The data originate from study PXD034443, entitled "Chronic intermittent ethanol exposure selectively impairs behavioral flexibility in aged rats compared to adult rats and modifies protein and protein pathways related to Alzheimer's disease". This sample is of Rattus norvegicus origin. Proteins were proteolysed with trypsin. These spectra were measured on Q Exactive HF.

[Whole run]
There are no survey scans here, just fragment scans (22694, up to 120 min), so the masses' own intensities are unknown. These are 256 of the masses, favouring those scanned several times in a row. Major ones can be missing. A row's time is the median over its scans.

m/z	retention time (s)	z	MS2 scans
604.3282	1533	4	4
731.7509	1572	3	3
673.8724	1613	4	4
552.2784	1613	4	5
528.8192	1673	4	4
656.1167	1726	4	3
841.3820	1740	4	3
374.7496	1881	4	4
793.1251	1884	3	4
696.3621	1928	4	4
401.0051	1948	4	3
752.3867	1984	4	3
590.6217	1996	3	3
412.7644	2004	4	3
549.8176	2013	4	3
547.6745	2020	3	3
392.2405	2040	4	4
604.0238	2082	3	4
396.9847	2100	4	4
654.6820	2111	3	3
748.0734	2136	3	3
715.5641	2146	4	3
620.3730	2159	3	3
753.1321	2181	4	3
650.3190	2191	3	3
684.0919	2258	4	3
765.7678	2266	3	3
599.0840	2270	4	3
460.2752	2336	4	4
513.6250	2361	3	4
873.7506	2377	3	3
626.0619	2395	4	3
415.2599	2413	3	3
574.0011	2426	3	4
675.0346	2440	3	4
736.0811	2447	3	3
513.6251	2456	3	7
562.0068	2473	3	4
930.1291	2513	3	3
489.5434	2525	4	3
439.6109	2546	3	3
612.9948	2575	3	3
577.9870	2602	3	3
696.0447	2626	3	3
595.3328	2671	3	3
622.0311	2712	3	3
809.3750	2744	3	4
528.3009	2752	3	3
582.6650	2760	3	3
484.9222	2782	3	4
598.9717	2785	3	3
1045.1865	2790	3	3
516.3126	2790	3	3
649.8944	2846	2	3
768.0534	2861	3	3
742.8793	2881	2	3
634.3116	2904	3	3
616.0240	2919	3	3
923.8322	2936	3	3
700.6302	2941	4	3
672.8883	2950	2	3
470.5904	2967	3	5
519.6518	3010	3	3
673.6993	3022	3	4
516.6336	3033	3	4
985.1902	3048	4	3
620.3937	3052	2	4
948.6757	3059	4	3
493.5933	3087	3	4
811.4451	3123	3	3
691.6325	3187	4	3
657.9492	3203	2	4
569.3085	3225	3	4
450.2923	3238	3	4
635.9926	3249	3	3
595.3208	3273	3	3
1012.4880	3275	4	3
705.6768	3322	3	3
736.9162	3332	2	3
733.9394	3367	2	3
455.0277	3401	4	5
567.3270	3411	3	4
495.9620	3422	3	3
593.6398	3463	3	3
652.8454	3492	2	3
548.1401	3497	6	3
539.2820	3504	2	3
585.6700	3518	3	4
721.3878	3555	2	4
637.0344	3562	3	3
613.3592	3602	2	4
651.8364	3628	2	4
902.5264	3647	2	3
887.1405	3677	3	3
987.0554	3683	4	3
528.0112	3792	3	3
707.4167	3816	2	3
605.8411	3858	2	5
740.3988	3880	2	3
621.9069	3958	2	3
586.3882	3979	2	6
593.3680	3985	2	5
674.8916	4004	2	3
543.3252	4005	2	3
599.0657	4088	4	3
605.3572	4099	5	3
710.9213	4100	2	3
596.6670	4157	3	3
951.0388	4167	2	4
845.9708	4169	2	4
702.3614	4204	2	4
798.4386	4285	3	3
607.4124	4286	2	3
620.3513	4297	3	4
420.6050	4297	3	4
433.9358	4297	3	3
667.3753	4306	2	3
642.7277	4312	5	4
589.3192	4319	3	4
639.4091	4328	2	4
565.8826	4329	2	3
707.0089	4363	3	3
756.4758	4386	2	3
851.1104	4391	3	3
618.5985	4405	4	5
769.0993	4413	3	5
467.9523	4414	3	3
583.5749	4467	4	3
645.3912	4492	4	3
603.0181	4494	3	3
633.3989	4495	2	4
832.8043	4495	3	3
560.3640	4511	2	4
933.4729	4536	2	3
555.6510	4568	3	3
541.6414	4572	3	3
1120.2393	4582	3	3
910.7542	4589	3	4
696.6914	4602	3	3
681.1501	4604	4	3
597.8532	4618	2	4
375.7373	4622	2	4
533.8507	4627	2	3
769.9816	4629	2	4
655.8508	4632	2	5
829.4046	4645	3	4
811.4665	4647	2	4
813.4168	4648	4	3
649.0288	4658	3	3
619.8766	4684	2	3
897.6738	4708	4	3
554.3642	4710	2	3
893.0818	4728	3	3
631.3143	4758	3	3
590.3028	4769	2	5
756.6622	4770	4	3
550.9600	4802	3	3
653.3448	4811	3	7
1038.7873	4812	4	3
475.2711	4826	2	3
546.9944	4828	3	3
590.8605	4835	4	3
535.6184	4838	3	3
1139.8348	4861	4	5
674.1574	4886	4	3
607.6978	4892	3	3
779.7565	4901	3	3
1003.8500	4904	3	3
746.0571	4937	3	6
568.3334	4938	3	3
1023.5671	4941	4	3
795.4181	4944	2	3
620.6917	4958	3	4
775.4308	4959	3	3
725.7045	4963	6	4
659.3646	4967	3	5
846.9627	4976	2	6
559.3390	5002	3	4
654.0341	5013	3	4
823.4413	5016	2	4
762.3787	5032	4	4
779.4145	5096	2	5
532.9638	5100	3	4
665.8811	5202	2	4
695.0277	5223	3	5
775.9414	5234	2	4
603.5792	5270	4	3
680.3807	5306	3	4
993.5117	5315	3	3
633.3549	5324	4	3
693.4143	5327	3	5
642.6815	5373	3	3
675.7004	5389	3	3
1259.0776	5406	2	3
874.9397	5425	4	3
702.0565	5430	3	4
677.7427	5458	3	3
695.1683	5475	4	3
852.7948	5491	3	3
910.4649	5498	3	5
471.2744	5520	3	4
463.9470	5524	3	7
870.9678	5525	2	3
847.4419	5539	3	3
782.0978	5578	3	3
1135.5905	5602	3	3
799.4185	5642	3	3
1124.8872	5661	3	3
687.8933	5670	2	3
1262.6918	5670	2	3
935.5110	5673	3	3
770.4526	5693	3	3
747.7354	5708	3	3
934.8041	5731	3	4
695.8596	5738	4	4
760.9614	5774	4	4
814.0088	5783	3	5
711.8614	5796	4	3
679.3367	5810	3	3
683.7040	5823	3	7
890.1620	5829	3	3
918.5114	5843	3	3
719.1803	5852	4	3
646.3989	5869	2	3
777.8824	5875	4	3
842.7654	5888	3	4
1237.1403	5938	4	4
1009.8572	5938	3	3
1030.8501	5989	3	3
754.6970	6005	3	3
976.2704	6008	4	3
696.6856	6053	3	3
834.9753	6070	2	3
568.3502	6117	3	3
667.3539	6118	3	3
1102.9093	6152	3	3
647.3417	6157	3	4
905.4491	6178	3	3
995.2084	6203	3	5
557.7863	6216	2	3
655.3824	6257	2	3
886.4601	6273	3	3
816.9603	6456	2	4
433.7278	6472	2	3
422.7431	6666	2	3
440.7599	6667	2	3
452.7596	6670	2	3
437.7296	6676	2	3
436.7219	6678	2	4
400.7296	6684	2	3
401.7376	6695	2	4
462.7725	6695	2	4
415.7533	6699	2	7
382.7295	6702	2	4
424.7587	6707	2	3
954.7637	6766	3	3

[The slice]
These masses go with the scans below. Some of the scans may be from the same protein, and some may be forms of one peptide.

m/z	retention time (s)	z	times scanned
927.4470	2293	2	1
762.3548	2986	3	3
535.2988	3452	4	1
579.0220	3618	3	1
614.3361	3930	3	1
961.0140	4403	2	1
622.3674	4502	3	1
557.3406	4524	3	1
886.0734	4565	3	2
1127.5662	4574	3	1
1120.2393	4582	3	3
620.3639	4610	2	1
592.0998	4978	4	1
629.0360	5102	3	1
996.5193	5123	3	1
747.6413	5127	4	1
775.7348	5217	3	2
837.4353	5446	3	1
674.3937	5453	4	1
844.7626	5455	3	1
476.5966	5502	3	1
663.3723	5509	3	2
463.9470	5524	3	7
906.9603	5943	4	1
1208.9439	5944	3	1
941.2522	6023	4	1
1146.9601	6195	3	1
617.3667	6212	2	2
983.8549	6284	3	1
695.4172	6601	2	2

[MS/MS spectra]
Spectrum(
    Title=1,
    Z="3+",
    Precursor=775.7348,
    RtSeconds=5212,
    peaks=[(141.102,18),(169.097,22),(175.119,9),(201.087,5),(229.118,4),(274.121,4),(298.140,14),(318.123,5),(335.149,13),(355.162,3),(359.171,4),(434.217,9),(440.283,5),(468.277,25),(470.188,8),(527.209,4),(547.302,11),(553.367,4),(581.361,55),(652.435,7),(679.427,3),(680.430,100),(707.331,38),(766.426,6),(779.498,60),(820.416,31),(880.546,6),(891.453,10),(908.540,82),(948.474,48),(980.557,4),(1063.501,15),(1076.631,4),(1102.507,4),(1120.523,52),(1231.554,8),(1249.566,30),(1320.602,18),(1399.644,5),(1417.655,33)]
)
Rank 1: [TMTpro]-YLVVEPAEGDGALC[Carbamidomethyl]LVC[Carbamidomethyl]R
Conf.: 99%
Identified fragments: b3 at 680.430 | b5 at 908.540 | b4 at 779.498 | b2 at 581.361 | y10 at 1120.523 | y8 at 948.474 | y5 at 707.331 | y13 at 1417.655 | y6 at 820.416 | y11 at 1249.566 | b1 at 468.277 | internal-PA at 169.097 | y12 at 1320.602 | internal-PA-CO at 141.102 | y9 at 1063.501 | internal-EPA at 298.140 | y2 at 335.149 | y4 at 547.302 | y7 at 891.453 | y3 at 434.217 | y1 at 175.119 | internal-PAEGD at 470.188 | y11-H2O at 1231.554 | a3 at 652.435 | a5 at 880.546 | y13-H2O at 1399.644 | internal-AE at 201.087 | y2-NH3 at 318.123 | a1 at 440.283 | b7 at 1076.631 | internal-LC[Carbamidomethyl] at 274.121 | internal-VE at 229.118 | y10-H2O at 1102.507 | internal-PAEGDG at 527.209 | a2 at 553.367 | internal-PAEG at 355.162

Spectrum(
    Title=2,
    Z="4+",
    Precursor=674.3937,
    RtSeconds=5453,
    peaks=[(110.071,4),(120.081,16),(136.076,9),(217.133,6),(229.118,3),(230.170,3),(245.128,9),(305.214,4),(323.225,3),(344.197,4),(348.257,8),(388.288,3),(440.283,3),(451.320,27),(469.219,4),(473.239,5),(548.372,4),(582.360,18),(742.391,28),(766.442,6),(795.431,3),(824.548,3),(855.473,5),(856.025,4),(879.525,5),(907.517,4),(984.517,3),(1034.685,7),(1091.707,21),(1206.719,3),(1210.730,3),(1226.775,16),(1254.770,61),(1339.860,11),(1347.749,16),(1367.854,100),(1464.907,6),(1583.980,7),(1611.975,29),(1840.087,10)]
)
Rank 1: [TMTpro]-K[TMTpro]SPIGYLPFVEIC[Carbamidomethyl]MK[TMTpro]
Conf.: 99%
Identified fragments: b7 at 1367.854 | b6 at 1254.770 | b9 at 1611.975 | y3 at 742.391 | y1 at 451.320 | b5 at 1091.707 | y2 at 582.360 | a6 at 1226.775 | immonium F at 120.081 | a7 at 1339.860 | b11 at 1840.087 | immonium Y at 136.076 | internal-PF at 245.128 | a9 at 1583.980 | b4 at 1034.685 | internal-PF-CO at 217.133 | b8 at 1464.907 | y4 at 855.473 | internal-PFVE at 473.239 | internal-PFV at 344.197 | whole tag at 305.214 | b10^2+ at 856.025 | y5 at 984.517 | internal-VE at 229.118 | b2 at 824.548

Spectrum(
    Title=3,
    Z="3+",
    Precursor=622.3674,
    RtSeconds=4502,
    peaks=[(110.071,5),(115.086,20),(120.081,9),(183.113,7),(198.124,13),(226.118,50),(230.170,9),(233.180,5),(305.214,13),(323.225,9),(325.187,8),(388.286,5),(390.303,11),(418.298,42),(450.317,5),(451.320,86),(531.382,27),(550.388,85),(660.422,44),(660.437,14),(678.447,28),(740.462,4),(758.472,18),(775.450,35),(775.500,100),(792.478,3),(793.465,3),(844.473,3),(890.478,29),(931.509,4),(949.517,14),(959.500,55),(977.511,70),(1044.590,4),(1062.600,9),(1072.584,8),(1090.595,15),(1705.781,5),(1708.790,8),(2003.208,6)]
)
Rank 1: [TMTpro]-ILEDN[Deamidated]SIPQVK[TMTpro]
Conf.: 99%
Identified fragments: y4 at 775.500 | y1 at 451.320 | y2 at 550.388 | b6 at 977.511 | b6-H2O at 959.500 | internal-PQ at 226.118 | b3 at 660.422 | b1 at 418.298 | b4 at 775.450 | b5 at 890.478 | y3 at 678.447 | b2 at 531.382 | y4-NH3 at 758.472 | b7 at 1090.595 | y3-H2O at 660.437 | a6 at 949.517 | internal-PQ-CO at 198.124 | whole tag at 305.214 | a1 at 390.303 | a7 at 1062.600 | b7-H2O at 1072.584 | internal-PQV at 325.187

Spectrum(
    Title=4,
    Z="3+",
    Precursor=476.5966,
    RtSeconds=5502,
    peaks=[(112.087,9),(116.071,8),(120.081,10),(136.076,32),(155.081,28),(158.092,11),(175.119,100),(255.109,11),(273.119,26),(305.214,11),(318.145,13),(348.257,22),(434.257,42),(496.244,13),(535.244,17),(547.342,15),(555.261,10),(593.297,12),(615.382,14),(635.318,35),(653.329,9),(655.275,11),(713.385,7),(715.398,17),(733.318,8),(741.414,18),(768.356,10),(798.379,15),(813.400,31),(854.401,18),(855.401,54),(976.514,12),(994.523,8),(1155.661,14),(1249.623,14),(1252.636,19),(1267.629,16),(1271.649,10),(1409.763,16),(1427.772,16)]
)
Rank 1: [TMTpro]-EIIDLVLDR with a calcium ion in place of two protons (+37.947 Da) (unlocalised)
Conf.: 90%
Identified fragments: y1 at 175.119 | b1 at 434.257 | b4 at 813.400 | y2-NH3 at 273.119 | precursor at 1427.772 | b2 at 547.342 | y5 at 615.382 | y8-H2O at 976.514 | y1-NH3 at 158.092 | whole tag at 305.214 | y6 at 768.356 | immonium R-NH3 at 112.087 | y8 at 994.523

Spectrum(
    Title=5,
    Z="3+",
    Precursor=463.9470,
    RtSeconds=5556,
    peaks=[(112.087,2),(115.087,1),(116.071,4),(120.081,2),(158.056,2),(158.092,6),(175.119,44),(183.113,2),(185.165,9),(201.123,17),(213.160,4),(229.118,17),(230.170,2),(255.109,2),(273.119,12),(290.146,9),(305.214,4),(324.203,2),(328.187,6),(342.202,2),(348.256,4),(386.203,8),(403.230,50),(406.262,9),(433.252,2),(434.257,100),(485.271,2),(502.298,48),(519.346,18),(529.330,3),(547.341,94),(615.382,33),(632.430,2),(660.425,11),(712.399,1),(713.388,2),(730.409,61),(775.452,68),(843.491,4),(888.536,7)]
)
Relative to scan 4, the neutral mass is about 37.95 Da lighter. Recurring here: that scan's b1, b2, y1 and y5. Shifted by that mass: that scan's b4 to 775.452, y6 to 730.409.
Rank 1: [TMTpro]-EIIDLVLDR
Conf.: 99%
Identified fragments: b1 at 434.257 | b2 at 547.341 | b4 at 775.452 | y6 at 730.409 | y3 at 403.230 | y4 at 502.298 | y1 at 175.119 | y5 at 615.382 | a2 at 519.346 | internal-ID at 229.118 | internal-ID-CO at 201.123 | y2-NH3 at 273.119 | b3 at 660.425 | internal-LV-CO at 185.165 | a1 at 406.262 | y2 at 290.146 | y3-NH3 at 386.203 | b5 at 888.536 | y1-NH3 at 158.092 | internal-DLV at 328.187 | internal-LV at 213.160 | whole tag at 305.214 | y7 at 843.491 | b2-H2O at 529.330 | y4-NH3 at 485.271 | immonium R-NH3 at 112.087 | y6-NH3 at 713.388 | internal-IID at 342.202 | a3 at 632.430 | y6-H2O at 712.399

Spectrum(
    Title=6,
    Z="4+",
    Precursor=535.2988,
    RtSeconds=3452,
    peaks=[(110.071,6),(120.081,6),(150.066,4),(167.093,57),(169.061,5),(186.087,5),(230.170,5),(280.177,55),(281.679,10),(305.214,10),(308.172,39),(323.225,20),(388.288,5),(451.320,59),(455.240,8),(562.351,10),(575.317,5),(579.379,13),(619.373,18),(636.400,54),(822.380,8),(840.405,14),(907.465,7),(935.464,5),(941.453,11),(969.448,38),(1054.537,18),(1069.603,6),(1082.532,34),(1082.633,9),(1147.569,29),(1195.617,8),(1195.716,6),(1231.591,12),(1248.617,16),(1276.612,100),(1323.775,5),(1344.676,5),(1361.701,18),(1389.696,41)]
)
Rank 1: [TMTpro]-H[Carbamidomethyl]IFGESDELIGQK[TMTpro]
Conf.: 60%
Other contenders: something unlisted 40%
Identified fragments: b8 at 1276.612 | y1 at 451.320 | y3 at 636.400 | b9 at 1389.696 | b7 at 1147.569 | a9 at 1361.701 | y3-NH3 at 619.373 | a8 at 1248.617 | y2 at 579.379 | y2-NH3 at 562.351 | y2-NH3^2+ at 281.679 | whole tag at 305.214 | immonium F at 120.081 | immonium H at 110.071 | internal-GQ at 186.087

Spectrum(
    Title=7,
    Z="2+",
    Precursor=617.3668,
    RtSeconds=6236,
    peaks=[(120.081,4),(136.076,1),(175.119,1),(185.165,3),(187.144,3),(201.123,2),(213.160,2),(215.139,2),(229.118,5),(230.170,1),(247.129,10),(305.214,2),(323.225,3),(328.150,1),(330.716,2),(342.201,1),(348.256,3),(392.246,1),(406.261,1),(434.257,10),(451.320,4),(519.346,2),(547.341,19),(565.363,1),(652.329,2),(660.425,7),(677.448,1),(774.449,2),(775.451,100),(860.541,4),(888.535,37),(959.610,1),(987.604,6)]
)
Relative to scan 5, the neutral mass is about 156.10 Da lighter. Recurring here: that scan's b1, b2, b3, b4 and b5. Shifted by that mass: scan 5's y3 to 247.129 (y2 here).
Rank 1: [TMTpro]-EIIDLVLD
Conf.: 99%
Identified fragments: b4 at 775.451 | b5 at 888.535 | b2 at 547.341 | b1 at 434.257 | y2 at 247.129 | b3 at 660.425 | b6 at 987.604 | y2-H2O at 229.118 | a5 at 860.541 | internal-LV-CO at 185.165 | whole tag at 305.214 | internal-LV at 213.160 | a2 at 519.346 | a6 at 959.610 | a1 at 406.261 | internal-IID at 342.201

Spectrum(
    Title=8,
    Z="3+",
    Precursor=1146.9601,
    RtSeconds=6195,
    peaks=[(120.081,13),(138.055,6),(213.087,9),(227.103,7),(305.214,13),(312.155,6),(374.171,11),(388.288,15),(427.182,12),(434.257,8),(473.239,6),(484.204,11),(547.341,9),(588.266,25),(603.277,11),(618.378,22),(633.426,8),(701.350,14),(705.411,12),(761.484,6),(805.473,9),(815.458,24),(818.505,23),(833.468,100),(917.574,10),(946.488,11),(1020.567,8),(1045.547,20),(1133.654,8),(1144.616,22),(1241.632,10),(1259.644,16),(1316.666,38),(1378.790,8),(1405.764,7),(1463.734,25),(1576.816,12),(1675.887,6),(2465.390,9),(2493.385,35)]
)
Rank 1: [TMTpro]-ELASQPDVDGFLVGGASLK[TMTpro]PEFVDIIN
Conf.: 99%
Identified fragments: b5 at 833.468 | b10 at 1316.666 | b19 at 2493.385 | internal-PEFVD at 588.266 | b11 at 1463.734 | b5-H2O at 815.458 | b3 at 618.378 | b8 at 1144.616 | b7 at 1045.547 | b9 at 1259.644 | internal-PEFVDI at 701.350 | whole tag at 305.214 | immonium F at 120.081 | b4 at 705.411 | internal-PDVD at 427.182 | b12 at 1576.816 | internal-PDVDG at 484.204 | y8 at 946.488 | internal-PEF at 374.171 | b9-H2O at 1241.632 | a19 at 2465.390 | internal-PD at 213.087 | a5 at 805.473 | b2 at 547.341 | y9 at 1378.790 | b1 at 434.257 | internal-SLK[TMTpro] at 633.426 | internal-PE at 227.103 | b13 at 1675.887 | internal-PEFV at 473.239 | internal-PDV at 312.155

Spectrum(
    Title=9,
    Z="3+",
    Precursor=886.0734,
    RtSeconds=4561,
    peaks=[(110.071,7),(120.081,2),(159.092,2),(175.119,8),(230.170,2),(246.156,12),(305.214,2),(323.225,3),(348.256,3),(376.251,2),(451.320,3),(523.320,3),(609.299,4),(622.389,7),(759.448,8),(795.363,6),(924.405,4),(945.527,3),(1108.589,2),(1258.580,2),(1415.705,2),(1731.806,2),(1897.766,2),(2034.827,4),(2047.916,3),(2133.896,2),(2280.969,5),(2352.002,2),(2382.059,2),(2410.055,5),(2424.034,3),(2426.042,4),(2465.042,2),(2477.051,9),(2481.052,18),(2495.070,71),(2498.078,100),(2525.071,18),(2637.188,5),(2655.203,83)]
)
Rank 1: [TMTpro]-AFVHWYVGEGMEEGEFSEAR plus a sodium ion in place of a proton (+21.982 Da), site not determined
Conf.: 90%
Identified fragments: y2 at 246.156 | b4 at 759.448 | y1 at 175.119 | immonium H at 110.071 | b3 at 622.389 | y7 at 795.363 | y19 at 2280.969 | y17 at 2034.827 | y5 at 609.299 | y8 at 924.405 | b15 at 2047.916 | b2 at 523.320 | b5 at 945.527 | a1 at 348.256 | immonium W at 159.092 | b1 at 376.251 | y16 at 1897.766 | y18 at 2133.896 | b6 at 1108.589 | whole tag at 305.214 | immonium F at 120.081 | b9 at 1415.705

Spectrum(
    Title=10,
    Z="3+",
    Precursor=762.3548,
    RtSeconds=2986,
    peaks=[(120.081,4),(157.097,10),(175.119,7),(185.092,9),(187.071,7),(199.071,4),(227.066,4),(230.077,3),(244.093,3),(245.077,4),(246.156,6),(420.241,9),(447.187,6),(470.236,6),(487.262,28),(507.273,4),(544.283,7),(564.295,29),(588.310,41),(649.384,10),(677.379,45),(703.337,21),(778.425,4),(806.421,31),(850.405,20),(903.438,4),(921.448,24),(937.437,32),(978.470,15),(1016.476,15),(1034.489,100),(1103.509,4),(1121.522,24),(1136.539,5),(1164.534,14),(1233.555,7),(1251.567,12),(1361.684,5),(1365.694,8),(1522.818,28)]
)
Rank 1: [TMTpro]-DSGLEDGGESPSFDTPSQR
Conf.: 99%
Identified fragments: y9 at 1034.489 | b4 at 677.379 | y5 at 588.310 | y8 at 937.437 | b5 at 806.421 | b3 at 564.295 | y4 at 487.262 | b6 at 921.448 | y10 at 1121.522 | y6 at 703.337 | y7 at 850.405 | b7 at 978.470 | y9-H2O at 1016.476 | b9 at 1164.534 | b10 at 1251.567 | a4 at 649.384 | internal-SP-CO at 157.097 | internal-SP at 185.092 | b1 at 420.241 | y1 at 175.119 | internal-GE at 187.071 | b10-H2O at 1233.555 | y4-NH3 at 470.236 | internal-PSFD at 447.187 | a9 at 1136.539 | immonium F at 120.081 | y10-H2O at 1103.509 | b6-H2O at 903.438 | b2 at 507.273 | internal-ED at 245.077 | internal-ED-H2O at 227.066 | a5 at 778.425 | internal-GGE at 244.093 | internal-DGG at 230.077

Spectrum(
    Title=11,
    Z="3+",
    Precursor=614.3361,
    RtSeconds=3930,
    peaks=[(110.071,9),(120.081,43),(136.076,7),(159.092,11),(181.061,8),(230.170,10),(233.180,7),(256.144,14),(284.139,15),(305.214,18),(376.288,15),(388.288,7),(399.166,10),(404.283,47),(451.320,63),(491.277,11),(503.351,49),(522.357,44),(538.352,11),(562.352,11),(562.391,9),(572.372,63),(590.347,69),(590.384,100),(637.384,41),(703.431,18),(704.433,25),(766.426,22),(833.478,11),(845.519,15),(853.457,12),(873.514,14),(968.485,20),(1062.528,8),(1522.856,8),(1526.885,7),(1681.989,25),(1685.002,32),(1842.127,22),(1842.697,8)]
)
Rank 1: [TMTpro]-VVSPWN[Deamidated]SEDAK[TMTpro]
Conf.: 99%
Identified fragments: b3 at 590.384 | b3-H2O at 572.372 | y1 at 451.320 | b2 at 503.351 | b1 at 404.283 | y2 at 522.357 | y3 at 637.384 | y4 at 766.426 | y6 at 968.485 | whole tag at 305.214 | internal-PW at 284.139 | a1 at 376.288 | a5 at 845.519 | internal-PW-CO at 256.144 | b5 at 873.514 | y5 at 853.457 | immonium W at 159.092 | internal-PWN[Deamidated] at 399.166 | a3 at 562.391

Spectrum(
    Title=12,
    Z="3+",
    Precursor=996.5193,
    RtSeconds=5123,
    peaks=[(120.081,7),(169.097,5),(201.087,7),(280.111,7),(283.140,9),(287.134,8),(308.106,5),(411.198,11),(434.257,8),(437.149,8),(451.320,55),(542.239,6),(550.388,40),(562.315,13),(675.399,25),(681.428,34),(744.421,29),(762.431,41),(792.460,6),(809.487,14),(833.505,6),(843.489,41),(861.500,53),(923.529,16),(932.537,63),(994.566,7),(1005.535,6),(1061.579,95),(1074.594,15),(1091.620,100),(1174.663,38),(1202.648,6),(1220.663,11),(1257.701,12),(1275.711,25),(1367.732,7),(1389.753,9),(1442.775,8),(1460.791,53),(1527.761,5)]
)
Rank 1: [TMTpro]-EQLSVAEITNAC[Carbamidomethyl]FEPANQMVK[TMTpro]
Conf.: 99%
Identified fragments: y7 at 1091.620 | b7 at 1061.579 | b6 at 932.537 | y1 at 451.320 | b11 at 1460.791 | b5 at 861.500 | b5-H2O at 843.489 | b4 at 762.431 | y2 at 550.388 | b8 at 1174.663 | y3 at 681.428 | b4-H2O at 744.421 | b3 at 675.399 | b9 at 1275.711 | y5 at 923.529 | y7-NH3 at 1074.594 | y4 at 809.487 | b2 at 562.315 | b9-H2O at 1257.701 | y8 at 1220.663 | internal-PANQ at 411.198 | b10 at 1389.753 | internal-PAN at 283.140 | b11-H2O at 1442.775 | internal-TNA at 287.134 | internal-C[Carbamidomethyl]FE at 437.149 | b1 at 434.257 | y9 at 1367.732 | internal-AE at 201.087 | immonium F at 120.081 | internal-C[Carbamidomethyl]F-CO at 280.111 | y6 at 994.566 | y4-NH3 at 792.460 | a5 at 833.505 | internal-PANQM at 542.239 | y8-H2O at 1202.648 | internal-C[Carbamidomethyl]F at 308.106 | internal-PA at 169.097 | y10 at 1527.761

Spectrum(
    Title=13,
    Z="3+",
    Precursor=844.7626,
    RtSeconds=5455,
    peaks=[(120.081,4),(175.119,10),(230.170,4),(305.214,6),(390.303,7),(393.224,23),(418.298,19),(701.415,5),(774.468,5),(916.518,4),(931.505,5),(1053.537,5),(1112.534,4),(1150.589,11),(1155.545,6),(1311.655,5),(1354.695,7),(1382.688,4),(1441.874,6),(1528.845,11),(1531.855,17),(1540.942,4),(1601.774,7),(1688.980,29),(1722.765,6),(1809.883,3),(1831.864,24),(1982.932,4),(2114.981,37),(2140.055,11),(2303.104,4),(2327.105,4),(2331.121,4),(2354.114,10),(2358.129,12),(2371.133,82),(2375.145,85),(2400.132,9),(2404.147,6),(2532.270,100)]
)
Rank 1: not identified

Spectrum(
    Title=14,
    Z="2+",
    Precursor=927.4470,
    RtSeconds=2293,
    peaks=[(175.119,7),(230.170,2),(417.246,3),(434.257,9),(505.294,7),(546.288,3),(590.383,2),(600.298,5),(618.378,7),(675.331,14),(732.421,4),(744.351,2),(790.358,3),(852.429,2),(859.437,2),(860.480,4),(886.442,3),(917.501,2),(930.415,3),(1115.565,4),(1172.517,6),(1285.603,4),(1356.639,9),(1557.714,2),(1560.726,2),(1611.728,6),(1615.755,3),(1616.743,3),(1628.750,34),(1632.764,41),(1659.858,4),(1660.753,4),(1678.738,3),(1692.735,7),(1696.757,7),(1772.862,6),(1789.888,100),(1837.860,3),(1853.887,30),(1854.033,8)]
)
Rank 1: [TMTpro]-EAINQGM[Oxidation]DEELER
Conf.: 99%
Identified fragments: precursor at 1853.887 | y5 at 675.331 | y12-CH4SO at 1356.639 | b1 at 434.257 | y1 at 175.119 | b3 at 618.378 | b2 at 505.294 | y10-CH4SO at 1172.517 | b4 at 732.421 | b5 at 860.480 | b8-CH4SO at 1115.565 | y11-CH4SO at 1285.603 | y3 at 417.246 | y8-CH4SO at 930.415 | y4 at 546.288 | y6 at 790.358 | a3 at 590.383 | b6 at 917.501

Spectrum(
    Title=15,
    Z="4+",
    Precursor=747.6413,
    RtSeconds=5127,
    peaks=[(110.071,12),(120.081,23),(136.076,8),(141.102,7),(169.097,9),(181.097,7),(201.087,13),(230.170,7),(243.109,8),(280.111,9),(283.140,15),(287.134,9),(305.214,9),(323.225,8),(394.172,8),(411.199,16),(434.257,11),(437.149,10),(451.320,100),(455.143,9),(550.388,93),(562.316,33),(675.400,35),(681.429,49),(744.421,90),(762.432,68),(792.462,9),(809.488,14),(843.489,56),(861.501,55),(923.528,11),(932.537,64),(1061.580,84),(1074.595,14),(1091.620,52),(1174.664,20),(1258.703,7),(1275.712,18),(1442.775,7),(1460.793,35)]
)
The same neutral mass as scan 12, in a different charge state and at about the same time. Recurring here: scan 12's b9, b11, y1, y2, y3, y4, y5 and y7.
Rank 1: [TMTpro]-EQLSVAEITNAC[Carbamidomethyl]FEPANQMVK[TMTpro]
Conf.: 99%
Identified fragments: y1 at 451.320 | y2 at 550.388 | b4-H2O at 744.421 | b7 at 1061.580 | b4 at 762.432 | b6 at 932.537 | b5-H2O at 843.489 | b5 at 861.501 | y7 at 1091.620 | y3 at 681.429 | b3 at 675.400 | b11 at 1460.793 | b2 at 562.316 | immonium F at 120.081 | b8 at 1174.664 | b9 at 1275.712 | internal-PANQ at 411.199 | internal-PAN at 283.140 | y4 at 809.488 | y7-NH3 at 1074.595 | internal-AE at 201.087 | b1 at 434.257 | y5 at 923.528 | internal-C[Carbamidomethyl]FE at 437.149 | internal-TNA at 287.134 | whole tag at 305.214 | internal-PA at 169.097 | y4-NH3 at 792.462 | internal-NQ at 243.109 | internal-PA-CO at 141.102 | b11-H2O at 1442.775

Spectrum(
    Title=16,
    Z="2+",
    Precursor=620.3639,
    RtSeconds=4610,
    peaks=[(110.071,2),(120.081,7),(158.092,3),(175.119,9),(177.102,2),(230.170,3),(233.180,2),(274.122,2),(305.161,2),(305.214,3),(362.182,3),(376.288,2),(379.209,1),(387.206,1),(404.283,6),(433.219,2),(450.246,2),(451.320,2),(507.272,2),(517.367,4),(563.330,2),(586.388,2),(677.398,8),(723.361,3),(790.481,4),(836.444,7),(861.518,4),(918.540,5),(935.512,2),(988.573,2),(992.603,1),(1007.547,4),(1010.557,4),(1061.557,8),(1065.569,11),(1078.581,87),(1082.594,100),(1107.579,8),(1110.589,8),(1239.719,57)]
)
Rank 1: [TMTpro]-VLC[Carbamidomethyl]LAGFR
Conf.: 99%
Identified fragments: precursor at 1239.719 | y1 at 175.119 | b3 at 677.398 | y7 at 836.444 | immonium F at 120.081 | b1 at 404.283 | b6 at 918.540 | b2 at 517.367 | b4 at 790.481 | b5 at 861.518 | y1-NH3 at 158.092 | whole tag at 305.214 | y6 at 723.361 | y6^2+ at 362.182 | a1 at 376.288 | y5 at 563.330 | y4 at 450.246 | y4-NH3 at 433.219 | y2-NH3 at 305.161 | y3 at 379.209

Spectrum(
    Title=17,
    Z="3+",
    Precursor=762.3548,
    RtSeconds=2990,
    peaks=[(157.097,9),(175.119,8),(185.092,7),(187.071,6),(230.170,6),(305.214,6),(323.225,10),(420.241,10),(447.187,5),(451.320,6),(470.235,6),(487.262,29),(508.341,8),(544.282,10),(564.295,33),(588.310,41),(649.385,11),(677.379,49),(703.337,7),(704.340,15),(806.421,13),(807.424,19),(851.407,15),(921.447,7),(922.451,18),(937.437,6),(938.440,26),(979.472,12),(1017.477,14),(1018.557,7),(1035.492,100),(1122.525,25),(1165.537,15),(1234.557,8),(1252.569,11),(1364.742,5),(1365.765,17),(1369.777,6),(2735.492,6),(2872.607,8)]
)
The same precursor as scan 10 and at about the same time. Recurring here: that scan's b4, b5, b6, y1, y4, y5, y6 and y8.
Rank 1: [TMTpro]-DSGLEDGGESPSFDTPSQR
Conf.: 99%
Identified fragments: b8 at 1035.492 | b4 at 677.379 | y5 at 588.310 | b3 at 564.295 | y4 at 487.262 | b8-H2O at 1017.477 | b5 at 806.421 | a4 at 649.385 | b1 at 420.241 | internal-SP-CO at 157.097 | y1 at 175.119 | internal-SP at 185.092 | y6 at 703.337 | b6 at 921.447 | whole tag at 305.214 | y8 at 937.437 | internal-GE at 187.071 | y4-NH3 at 470.235 | internal-PSFD at 447.187

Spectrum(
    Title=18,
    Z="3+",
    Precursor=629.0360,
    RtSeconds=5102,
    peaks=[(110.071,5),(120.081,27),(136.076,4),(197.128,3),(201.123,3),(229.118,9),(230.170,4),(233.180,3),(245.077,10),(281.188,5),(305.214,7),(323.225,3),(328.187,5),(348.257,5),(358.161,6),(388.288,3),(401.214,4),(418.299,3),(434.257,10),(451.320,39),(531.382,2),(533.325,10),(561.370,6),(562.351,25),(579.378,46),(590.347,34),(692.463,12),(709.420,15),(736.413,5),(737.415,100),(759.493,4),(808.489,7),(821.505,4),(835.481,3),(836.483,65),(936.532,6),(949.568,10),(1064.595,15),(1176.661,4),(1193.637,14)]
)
Rank 1: [TMTpro]-EVGFVLDEIQK[TMTpro]
Conf.: 99%
Identified fragments: b4 at 737.415 | b5 at 836.483 | y2 at 579.378 | y1 at 451.320 | b3 at 590.347 | immonium F at 120.081 | a3 at 562.351 | b7 at 1064.595 | a4 at 709.420 | b8 at 1193.637 | y3 at 692.463 | internal-DE at 245.077 | b1 at 434.257 | b6 at 949.568 | b2 at 533.325 | internal-LD at 229.118 | whole tag at 305.214 | a5 at 808.489 | y5 at 936.532 | internal-LDE at 358.161 | y2-H2O at 561.370 | internal-VLD at 328.187 | y4 at 821.505 | internal-LD-CO at 201.123

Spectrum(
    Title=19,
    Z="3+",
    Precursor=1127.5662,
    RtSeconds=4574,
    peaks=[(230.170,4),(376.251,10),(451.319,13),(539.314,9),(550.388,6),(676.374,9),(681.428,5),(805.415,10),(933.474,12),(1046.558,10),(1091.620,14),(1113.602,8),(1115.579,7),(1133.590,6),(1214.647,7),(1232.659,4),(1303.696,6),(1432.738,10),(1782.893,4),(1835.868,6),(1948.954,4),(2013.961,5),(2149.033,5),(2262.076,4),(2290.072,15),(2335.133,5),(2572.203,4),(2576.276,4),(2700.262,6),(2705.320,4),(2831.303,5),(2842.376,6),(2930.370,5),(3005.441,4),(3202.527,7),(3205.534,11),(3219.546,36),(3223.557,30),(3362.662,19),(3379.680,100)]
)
Rank 1: none found

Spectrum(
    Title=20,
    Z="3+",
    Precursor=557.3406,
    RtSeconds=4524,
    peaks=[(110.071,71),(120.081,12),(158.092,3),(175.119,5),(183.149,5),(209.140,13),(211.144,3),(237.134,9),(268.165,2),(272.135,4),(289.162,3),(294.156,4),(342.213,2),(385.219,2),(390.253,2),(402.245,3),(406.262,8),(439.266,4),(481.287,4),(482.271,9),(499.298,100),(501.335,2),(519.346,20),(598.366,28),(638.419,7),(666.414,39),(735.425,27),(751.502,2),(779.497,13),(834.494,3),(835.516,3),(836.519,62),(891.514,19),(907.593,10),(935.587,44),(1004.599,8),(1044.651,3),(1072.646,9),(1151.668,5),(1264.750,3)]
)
Rank 1: [TMTpro]-TLFIGVHVPLGGR
Conf.: 99%
Identified fragments: y5 at 499.298 | immonium H at 110.071 | b5 at 836.519 | b6 at 935.587 | b3 at 666.414 | y6 at 598.366 | y7 at 735.425 | b2 at 519.346 | y9 at 891.514 | b4 at 779.497 | internal-VH-CO at 209.140 | immonium F at 120.081 | a6 at 907.593 | y5-NH3 at 482.271 | b7 at 1072.646 | internal-VH at 237.134 | y10 at 1004.599 | b1 at 406.262 | a3 at 638.419 | internal-PL-CO at 183.149 | y11 at 1151.668 | y1 at 175.119 | internal-GVH at 294.156 | y3-NH3 at 272.135 | y8 at 834.494 | y1-NH3 at 158.092 | y3 at 289.162 | y4 at 402.245 | a7 at 1044.651 | internal-PL at 211.144 | y12 at 1264.750 | b2-H2O at 501.335 | y4-NH3 at 385.219 | internal-PLG at 268.165 | a4 at 751.502

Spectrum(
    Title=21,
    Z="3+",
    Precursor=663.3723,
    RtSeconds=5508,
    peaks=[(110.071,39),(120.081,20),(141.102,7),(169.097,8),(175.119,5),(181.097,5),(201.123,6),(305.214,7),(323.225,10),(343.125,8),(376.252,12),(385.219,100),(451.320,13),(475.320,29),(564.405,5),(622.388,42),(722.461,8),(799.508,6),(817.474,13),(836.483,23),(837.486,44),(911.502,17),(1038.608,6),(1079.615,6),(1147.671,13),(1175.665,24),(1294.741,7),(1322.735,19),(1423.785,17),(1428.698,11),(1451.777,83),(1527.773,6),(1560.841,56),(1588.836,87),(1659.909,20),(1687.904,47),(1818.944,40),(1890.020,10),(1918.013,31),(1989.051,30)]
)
Rank 1: [TMTpro]-AVFVDLEPTVIDE[Dehydrated]VR
Conf.: 75%
Other contenders: [TMTpro]-AVFVDLEPT[Dehydrated]VIDEVR 5%; something unlisted 20%
Identified fragments (top candidate): y3 at 385.219 | b3 at 622.388 | b2 at 475.320 | b8 at 1175.665 | b5 at 836.483 | immonium F at 120.081 | a8 at 1147.671 | b1 at 376.252 | whole tag at 305.214 | y1 at 175.119

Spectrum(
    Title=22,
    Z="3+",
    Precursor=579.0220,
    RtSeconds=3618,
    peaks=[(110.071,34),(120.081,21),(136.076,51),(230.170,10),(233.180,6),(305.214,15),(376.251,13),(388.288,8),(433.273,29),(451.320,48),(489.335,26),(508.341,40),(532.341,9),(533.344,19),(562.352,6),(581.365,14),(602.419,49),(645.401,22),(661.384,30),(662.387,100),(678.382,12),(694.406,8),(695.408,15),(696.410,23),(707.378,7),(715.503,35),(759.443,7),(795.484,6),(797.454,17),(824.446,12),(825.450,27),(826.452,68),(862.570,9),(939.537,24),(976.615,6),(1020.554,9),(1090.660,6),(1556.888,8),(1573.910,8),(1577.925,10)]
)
Rank 1: no reliable match

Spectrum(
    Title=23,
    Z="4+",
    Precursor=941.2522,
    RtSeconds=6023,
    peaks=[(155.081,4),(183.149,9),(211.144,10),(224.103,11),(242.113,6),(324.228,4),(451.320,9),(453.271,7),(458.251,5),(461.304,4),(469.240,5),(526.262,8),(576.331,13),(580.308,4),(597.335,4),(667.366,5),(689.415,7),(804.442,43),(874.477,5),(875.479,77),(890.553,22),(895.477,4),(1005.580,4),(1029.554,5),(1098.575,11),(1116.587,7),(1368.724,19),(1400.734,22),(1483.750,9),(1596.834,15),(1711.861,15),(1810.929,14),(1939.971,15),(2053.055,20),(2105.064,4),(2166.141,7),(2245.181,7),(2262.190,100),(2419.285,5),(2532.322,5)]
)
Rank 1: [TMTpro]-GVDLDAPGSINGVPLLEVDLDSFEDK[TMTpro]PWR
Conf.: 99%
Identified fragments: b6 at 875.479 | b5 at 804.442 | b12 at 1400.734 | y4 at 890.553 | y14 at 2053.055 | y8 at 1368.724 | y13 at 1939.971 | y11 at 1711.861 | y12 at 1810.929 | b3 at 576.331 | b9-H2O at 1098.575 | internal-PGS-H2O at 224.103 | internal-PL at 211.144 | internal-PL-CO at 183.149 | y9 at 1483.750 | internal-PGSING at 526.262 | internal-PLLE at 453.271 | b4 at 689.415 | b9 at 1116.587 | y16-H2O at 2245.181 | internal-PGS at 242.113 | y18 at 2419.285 | internal-PGSIN at 469.240 | internal-PLLEVD at 667.366 | y3 at 458.251 | b8 at 1029.554 | internal-PLL at 324.228 | internal-PG at 155.081 | b2 at 461.304 | y5 at 1005.580

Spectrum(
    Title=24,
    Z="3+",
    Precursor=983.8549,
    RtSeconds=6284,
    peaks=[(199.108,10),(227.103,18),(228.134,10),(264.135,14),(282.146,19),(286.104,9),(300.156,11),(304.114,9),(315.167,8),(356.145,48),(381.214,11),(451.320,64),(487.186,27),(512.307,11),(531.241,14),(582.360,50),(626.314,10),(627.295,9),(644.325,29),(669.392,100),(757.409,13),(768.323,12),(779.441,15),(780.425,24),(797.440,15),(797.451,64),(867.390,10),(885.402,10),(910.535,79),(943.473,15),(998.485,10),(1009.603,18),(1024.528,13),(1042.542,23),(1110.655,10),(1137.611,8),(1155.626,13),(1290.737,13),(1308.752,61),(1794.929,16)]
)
Rank 1: TDSINILADVLPEEMPTTVLQSMK[TMTpro]
Conf.: 99%
Identified fragments: y3 at 669.392 | y5 at 910.535 | y4 at 797.451 | y1 at 451.320 | y9 at 1308.752 | y2 at 582.360 | internal-PEE at 356.145 | b6 at 644.325 | internal-PEEM at 487.186 | y4-NH3 at 780.425 | b10 at 1042.542 | y6 at 1009.603 | internal-PE at 227.103 | y13 at 1794.929 | b9 at 943.473 | y4-H2O at 779.441 | b5 at 531.241 | b11 at 1155.626 | b10-H2O at 1024.528 | b7 at 757.409 | y9-H2O at 1290.737 | internal-PTTVL at 512.307 | internal-LAD at 300.156 | internal-PT at 199.108 | b6-H2O at 626.314 | y7 at 1110.655 | internal-IN at 228.134 | b6-NH3 at 627.295 | b3-H2O at 286.104 | b3 at 304.114 | b11-H2O at 1137.611 | internal-SIN at 315.167

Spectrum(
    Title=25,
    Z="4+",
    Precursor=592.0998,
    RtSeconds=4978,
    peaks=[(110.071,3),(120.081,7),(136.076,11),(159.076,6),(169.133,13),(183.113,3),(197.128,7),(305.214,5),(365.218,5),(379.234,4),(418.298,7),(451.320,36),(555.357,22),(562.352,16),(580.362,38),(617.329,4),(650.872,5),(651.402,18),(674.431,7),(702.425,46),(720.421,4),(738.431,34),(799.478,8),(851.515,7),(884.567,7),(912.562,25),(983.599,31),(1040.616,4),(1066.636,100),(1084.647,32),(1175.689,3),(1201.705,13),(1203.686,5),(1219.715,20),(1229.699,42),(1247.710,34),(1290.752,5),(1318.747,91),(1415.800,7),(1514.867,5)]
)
Rank 1: [TMTpro]-IHFPLATYAPVISAEK[TMTpro]
Conf.: 99%
Identified fragments: b7-H2O at 1066.636 | b9 at 1318.747 | b3 at 702.425 | b8-H2O at 1229.699 | y2 at 580.362 | y1 at 451.320 | y4 at 738.431 | b8 at 1247.710 | b7 at 1084.647 | b6 at 983.599 | b5 at 912.562 | b2 at 555.357 | a8 at 1219.715 | y3 at 651.402 | y2-H2O at 562.352 | internal-PV-CO at 169.133 | immonium Y at 136.076 | b4 at 799.478 | internal-PV at 197.128 | a5 at 884.567 | b10 at 1415.800 | b1 at 418.298 | a3 at 674.431 | y5 at 851.515 | immonium F at 120.081 | internal-SA at 159.076 | b9-H2O^2+ at 650.872 | b11 at 1514.867 | whole tag at 305.214 | a9 at 1290.752 | y4-H2O at 720.421 | internal-PLATYA at 617.329 | immonium H at 110.071

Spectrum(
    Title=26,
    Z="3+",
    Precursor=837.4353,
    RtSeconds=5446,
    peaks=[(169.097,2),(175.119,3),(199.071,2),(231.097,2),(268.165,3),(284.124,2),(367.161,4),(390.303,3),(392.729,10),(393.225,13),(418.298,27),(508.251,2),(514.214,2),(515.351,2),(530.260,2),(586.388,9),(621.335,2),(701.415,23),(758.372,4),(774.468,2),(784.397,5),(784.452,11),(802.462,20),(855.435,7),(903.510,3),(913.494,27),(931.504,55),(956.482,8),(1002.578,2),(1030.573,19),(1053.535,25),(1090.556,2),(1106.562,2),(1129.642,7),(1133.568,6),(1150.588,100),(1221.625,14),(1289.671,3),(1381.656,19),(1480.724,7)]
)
Rank 1: [TMTpro]-LPADTEVVC[Carbamidomethyl]APPTAYIDFAR
Conf.: 99%
Identified fragments: y10 at 1150.588 | b6 at 931.504 | b1 at 418.298 | b6-H2O at 913.494 | y9 at 1053.535 | b4 at 701.415 | b5 at 802.462 | b7 at 1030.573 | y12 at 1381.656 | y11 at 1221.625 | y3 at 393.225 | b5-H2O at 784.452 | b3 at 586.388 | y8 at 956.482 | y13 at 1480.724 | b8 at 1129.642 | y7 at 855.435 | y10-NH3 at 1133.568 | y6 at 784.397 | a6 at 903.510 | y1 at 175.119 | b9 at 1289.671 | a1 at 390.303 | y5 at 621.335 | internal-TE at 231.097 | y4 at 508.251 | internal-PADTE at 514.214 | internal-PPTAY at 530.260 | internal-PAD at 284.124 | internal-PA at 169.097 | a5 at 774.468 | a7 at 1002.578 | b2 at 515.351

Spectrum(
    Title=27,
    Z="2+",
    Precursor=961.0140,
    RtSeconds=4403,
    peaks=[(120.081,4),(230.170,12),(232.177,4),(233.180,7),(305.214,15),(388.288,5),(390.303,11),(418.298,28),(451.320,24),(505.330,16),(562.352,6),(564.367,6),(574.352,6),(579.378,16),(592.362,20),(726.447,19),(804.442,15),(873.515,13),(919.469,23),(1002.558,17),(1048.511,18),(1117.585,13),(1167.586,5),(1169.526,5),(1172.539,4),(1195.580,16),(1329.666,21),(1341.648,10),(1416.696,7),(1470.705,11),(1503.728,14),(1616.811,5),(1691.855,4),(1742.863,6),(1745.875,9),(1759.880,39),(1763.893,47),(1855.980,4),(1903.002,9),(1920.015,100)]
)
Rank 1: [TMTpro]-LSSPDDEFFQK[TMTpro]
Conf.: 99%
Identified fragments: b1 at 418.298 | y1 at 451.320 | b6 at 919.469 | y8 at 1329.666 | b3 at 592.362 | y3 at 726.447 | b7 at 1048.511 | y5 at 1002.558 | b8 at 1195.580 | b2 at 505.330 | y2 at 579.378 | whole tag at 305.214 | b5 at 804.442 | y10 at 1503.728 | y4 at 873.515 | y6 at 1117.585 | b10 at 1470.705 | a1 at 390.303 | y9 at 1416.696 | y2-NH3 at 562.352 | b3-H2O at 574.352 | a3 at 564.367 | a8 at 1167.586 | immonium F at 120.081

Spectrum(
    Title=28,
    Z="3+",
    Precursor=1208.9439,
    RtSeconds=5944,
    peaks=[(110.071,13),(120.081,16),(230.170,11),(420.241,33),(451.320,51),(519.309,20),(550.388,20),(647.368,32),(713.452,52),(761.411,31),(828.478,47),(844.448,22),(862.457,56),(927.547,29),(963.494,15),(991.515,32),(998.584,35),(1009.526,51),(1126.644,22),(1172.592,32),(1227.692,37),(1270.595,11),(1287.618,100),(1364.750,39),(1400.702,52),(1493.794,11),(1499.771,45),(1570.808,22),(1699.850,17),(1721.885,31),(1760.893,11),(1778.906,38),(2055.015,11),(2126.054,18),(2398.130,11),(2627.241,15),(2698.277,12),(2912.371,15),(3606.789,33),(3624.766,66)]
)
Rank 1: [TMTpro]-DVQNTFYDIVAEFGPMEHTQAVDYVK[TMTpro]
Conf.: 99%
Identified fragments: b8 at 1287.618 | b5 at 862.457 | y3 at 713.452 | b9 at 1400.702 | y1 at 451.320 | b6 at 1009.526 | y4 at 828.478 | b10 at 1499.771 | y9 at 1364.750 | y13 at 1778.906 | y8 at 1227.692 | y6 at 998.584 | b1 at 420.241 | b6-H2O at 991.515 | b3 at 647.368 | b7 at 1172.592 | b4 at 761.411 | y12 at 1721.885 | y5 at 927.547 | b5-H2O at 844.448 | y7 at 1126.644 | b11 at 1570.808 | y2 at 550.388 | b2 at 519.309 | y16 at 2126.054 | b12 at 1699.850 | immonium F at 120.081 | b23 at 2912.371 | b20 at 2627.241 | y14^2+ at 963.494 | immonium H at 110.071 | b21 at 2698.277 | y13-H2O at 1760.893 | b18 at 2398.130 | b8-NH3 at 1270.595 | y10 at 1493.794 | y15 at 2055.015

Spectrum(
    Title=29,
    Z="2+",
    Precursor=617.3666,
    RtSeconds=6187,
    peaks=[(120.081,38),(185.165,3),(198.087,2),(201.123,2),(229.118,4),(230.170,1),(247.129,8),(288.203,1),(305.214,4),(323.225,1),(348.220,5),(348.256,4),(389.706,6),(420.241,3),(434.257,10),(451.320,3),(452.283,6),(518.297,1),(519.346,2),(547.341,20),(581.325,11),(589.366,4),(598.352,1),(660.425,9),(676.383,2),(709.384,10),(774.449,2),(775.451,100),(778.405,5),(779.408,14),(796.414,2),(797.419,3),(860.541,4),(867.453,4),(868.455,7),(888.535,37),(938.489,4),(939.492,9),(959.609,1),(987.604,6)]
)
The same precursor as scan 7. The peaks in common include that scan's b1, b2, b3, b4, b5, b6 and y2.
Rank 1: [TMTpro]-EIIDLVLD
Conf.: 99%
Identified fragments: b4 at 775.451 | b5 at 888.535 | b2 at 547.341 | b1 at 434.257 | b3 at 660.425 | y2 at 247.129 | b6 at 987.604 | y2-H2O at 229.118 | a5 at 860.541 | whole tag at 305.214 | a2 at 519.346 | a6 at 959.609

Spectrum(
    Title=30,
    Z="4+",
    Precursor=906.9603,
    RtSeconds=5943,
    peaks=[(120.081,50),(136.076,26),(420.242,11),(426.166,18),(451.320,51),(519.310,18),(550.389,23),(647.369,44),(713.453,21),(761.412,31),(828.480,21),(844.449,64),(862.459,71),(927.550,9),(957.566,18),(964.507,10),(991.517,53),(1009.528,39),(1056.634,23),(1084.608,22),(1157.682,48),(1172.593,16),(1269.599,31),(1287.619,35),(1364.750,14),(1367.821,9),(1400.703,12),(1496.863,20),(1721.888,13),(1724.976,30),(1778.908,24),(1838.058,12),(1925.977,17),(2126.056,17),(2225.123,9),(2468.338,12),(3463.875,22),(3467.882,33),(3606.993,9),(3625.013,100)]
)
The same neutral mass as scan 28, in a different charge state and at about the same time. The peaks in common include scan 28's y2, y3, y4, y5, y9, y12, y13 and y16.
Rank 1: [TMTpro]-DVQNTFYDIVAEFGPMEHTQAVDYVK[TMTpro]
Conf.: 99%
Identified fragments: b5 at 862.459 | b5-H2O at 844.449 | b6-H2O at 991.517 | y1 at 451.320 | immonium F at 120.081 | b3 at 647.369 | b6 at 1009.528 | b8 at 1287.619 | b4 at 761.412 | b8-H2O at 1269.599 | immonium Y at 136.076 | y13 at 1778.908 | y2 at 550.389 | y3 at 713.453 | y4 at 828.480 | internal-FYD at 426.166 | b2 at 519.310 | y14 at 1925.977 | y16 at 2126.056 | b7 at 1172.593 | y9 at 1364.750 | y12 at 1721.888 | b9 at 1400.703 | b1 at 420.242 | y17 at 2225.123 | y5 at 927.550

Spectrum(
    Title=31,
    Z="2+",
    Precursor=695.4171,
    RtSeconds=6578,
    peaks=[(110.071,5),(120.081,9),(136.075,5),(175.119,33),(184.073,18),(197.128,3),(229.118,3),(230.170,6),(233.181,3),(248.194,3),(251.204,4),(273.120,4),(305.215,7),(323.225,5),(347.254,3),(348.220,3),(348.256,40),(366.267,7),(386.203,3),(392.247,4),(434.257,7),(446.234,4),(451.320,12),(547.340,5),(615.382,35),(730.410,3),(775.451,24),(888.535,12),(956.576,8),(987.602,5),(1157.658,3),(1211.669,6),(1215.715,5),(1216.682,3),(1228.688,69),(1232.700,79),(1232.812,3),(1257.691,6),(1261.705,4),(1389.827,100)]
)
Same neutral mass as scan 5, in a different charge state, but 17 min later. The peaks in common include that scan's b1, b2, b4, b5, y1, y5 and y6.
Rank 1: [TMTpro]-EIIDLVLDR
Conf.: 99%
Identified fragments: precursor at 1389.827 | y5 at 615.382 | y1 at 175.119 | b4 at 775.451 | b5 at 888.535 | y8 at 956.576 | whole tag at 305.215 | b1 at 434.257 | b8 at 1215.715 | b2 at 547.340 | b6 at 987.602 | y2-NH3 at 273.120 | y6 at 730.410 | y3-NH3 at 386.203

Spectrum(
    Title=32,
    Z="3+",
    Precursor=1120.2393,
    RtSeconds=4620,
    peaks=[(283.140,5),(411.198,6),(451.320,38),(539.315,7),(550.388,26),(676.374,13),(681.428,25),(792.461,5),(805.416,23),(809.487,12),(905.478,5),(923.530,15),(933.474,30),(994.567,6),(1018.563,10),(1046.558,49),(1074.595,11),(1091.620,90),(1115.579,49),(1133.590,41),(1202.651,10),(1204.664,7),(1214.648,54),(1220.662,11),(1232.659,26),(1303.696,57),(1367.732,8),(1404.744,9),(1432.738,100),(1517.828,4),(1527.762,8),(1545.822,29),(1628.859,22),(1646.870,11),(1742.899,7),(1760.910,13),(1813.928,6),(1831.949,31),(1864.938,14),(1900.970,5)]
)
Compared with scan 15, this peptide measures about 371.16 Da heavier. The peaks in common include scan 15's y1, y2, y3, y4, y5 and y7. Moved by the same mass: that scan's b1 to 805.416 (b4 here), b2 to 933.474 (b5 here), b3 to 1046.558 (b6 here), b4 to 1133.590 (b7 here), b5 to 1232.659 (b8 here).
Rank 1: [TMTpro]-AYHEQLSVAEITNAC[Carbamidomethyl]FEPANQMVK[TMTpro]
Conf.: 99%
Identified fragments: b10 at 1432.738 | y7 at 1091.620 | b9 at 1303.696 | b8-H2O at 1214.648 | b7-H2O at 1115.579 | b6 at 1046.558 | b7 at 1133.590 | y1 at 451.320 | b14 at 1831.949 | b5 at 933.474 | b11 at 1545.822 | y2 at 550.388 | b8 at 1232.659 | y3 at 681.428 | b4 at 805.416 | b12-H2O at 1628.859 | y5 at 923.530 | b3 at 676.374 | b13 at 1760.910 | y4 at 809.487 | b12 at 1646.870 | y7-NH3 at 1074.595 | y8 at 1220.662 | y8-H2O at 1202.651 | a6 at 1018.563 | a10 at 1404.744 | y9 at 1367.732 | y10 at 1527.762 | b2 at 539.315 | b13-H2O at 1742.899 | a8 at 1204.664 | internal-PANQ at 411.198 | y6 at 994.567 | b14-H2O at 1813.928 | y4-NH3 at 792.461 | a5 at 905.478 | internal-PAN at 283.140 | a11 at 1517.828

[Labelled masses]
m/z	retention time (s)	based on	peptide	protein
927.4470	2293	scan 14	[TMTpro]-EAINQGM[Oxidation]DEELER	Pdhb
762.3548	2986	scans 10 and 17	[TMTpro]-DSGLEDGGESPSFDTPSQR	Slc4a10
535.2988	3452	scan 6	[TMTpro]-H[Carbamidomethyl]IFGESDELIGQK[TMTpro] (uncertain)	Tpi1, if the peptide is right
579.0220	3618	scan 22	unknown	-
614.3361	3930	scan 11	[TMTpro]-VVSPWN[Deamidated]SEDAK[TMTpro]	Pdhb
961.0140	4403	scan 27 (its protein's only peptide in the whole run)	[TMTpro]-LSSPDDEFFQK[TMTpro]	Stx4 (rests on one peptide)
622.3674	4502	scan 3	[TMTpro]-ILEDN[Deamidated]SIPQVK[TMTpro]	Pdhb
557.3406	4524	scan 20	[TMTpro]-TLFIGVHVPLGGR	Slc4a10
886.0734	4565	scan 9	[TMTpro]-AFVHWYVGEGMEEGEFSEAR plus a sodium ion in place of a proton (+21.982 Da), site not determined	Tuba1a (or a close relative)
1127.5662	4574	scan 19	unknown	-
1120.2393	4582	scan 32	[TMTpro]-AYHEQLSVAEITNAC[Carbamidomethyl]FEPANQMVK[TMTpro]	Tuba1a (or a close relative)
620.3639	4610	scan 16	[TMTpro]-VLC[Carbamidomethyl]LAGFR	Ovca2
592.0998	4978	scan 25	[TMTpro]-IHFPLATYAPVISAEK[TMTpro]	Tuba1a (or a close relative)
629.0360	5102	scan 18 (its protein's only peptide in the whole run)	[TMTpro]-EVGFVLDEIQK[TMTpro]	Atrnl1 (rests on one peptide)
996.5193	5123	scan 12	[TMTpro]-EQLSVAEITNAC[Carbamidomethyl]FEPANQMVK[TMTpro]	Tuba1a (or a close relative)
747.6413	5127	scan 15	[TMTpro]-EQLSVAEITNAC[Carbamidomethyl]FEPANQMVK[TMTpro]	Tuba1a (or a close relative)
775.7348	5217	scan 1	[TMTpro]-YLVVEPAEGDGALC[Carbamidomethyl]LVC[Carbamidomethyl]R	Epm2aip1
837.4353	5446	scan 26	[TMTpro]-LPADTEVVC[Carbamidomethyl]APPTAYIDFAR	Tpi1
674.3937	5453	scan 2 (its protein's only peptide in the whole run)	[TMTpro]-K[TMTpro]SPIGYLPFVEIC[Carbamidomethyl]MK[TMTpro]	Vps16 (rests on one peptide)
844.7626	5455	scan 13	unknown	-
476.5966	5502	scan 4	[TMTpro]-EIIDLVLDR and a calcium ion in place of two protons (+37.947 Da), position not fixed by the fragments	Tuba1a (or a close relative)
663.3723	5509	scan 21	[TMTpro]-AVFVDLEPTVIDE[Dehydrated]VR (uncertain)	Tuba1a (or a close relative), if the peptide is right
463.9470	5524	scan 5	[TMTpro]-EIIDLVLDR	Tuba1a (or a close relative)
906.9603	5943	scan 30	[TMTpro]-DVQNTFYDIVAEFGPMEHTQAVDYVK[TMTpro]	Por
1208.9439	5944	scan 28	[TMTpro]-DVQNTFYDIVAEFGPMEHTQAVDYVK[TMTpro]	Por
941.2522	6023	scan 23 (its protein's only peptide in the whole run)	[TMTpro]-GVDLDAPGSINGVPLLEVDLDSFEDK[TMTpro]PWR	Fip1l1 (rests on one peptide)
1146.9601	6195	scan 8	[TMTpro]-ELASQPDVDGFLVGGASLK[TMTpro]PEFVDIIN	Tpi1
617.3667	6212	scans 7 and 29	[TMTpro]-EIIDLVLD	Tuba1a (or a close relative)
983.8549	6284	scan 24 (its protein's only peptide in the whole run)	TDSINILADVLPEEMPTTVLQSMK[TMTpro]	Strip1 (rests on one peptide)
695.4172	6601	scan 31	[TMTpro]-EIIDLVLDR	Tuba1a (or a close relative)

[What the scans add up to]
- Scans 3, 11 and 14: 3 peptides of Pyruvate dehydrogenase E1 component subunit beta, mitochondrial (Pdhb, P49432). These scans cover residues 37-49, 174-184 and 337-347 of its 359 residues.
- Scans 4, 5, 7, 9, 12, 15, 25, 29, 31 and 32: 6 peptides of Tubulin alpha-1A chain (Tuba1a, P68370). These scans cover residues 113-121, 265-304 and 403-422 of its 451 residues. Each could also come from a close relative. Scan 21 may belong here too.
- Scans 8 and 26: 2 peptides of Triosephosphate isomerase (Tpi1, P48500). These scans cover residues 34-53 and 220-246 of its 249 residues. Scan 6 may belong here too.
- Scans 10, 17 and 20: 2 peptides of Sodium-driven chloride bicarbonate exchanger (Slc4a10, Q80ZA5). These scans cover residues 47-59 and 80-98 of its 1117 residues.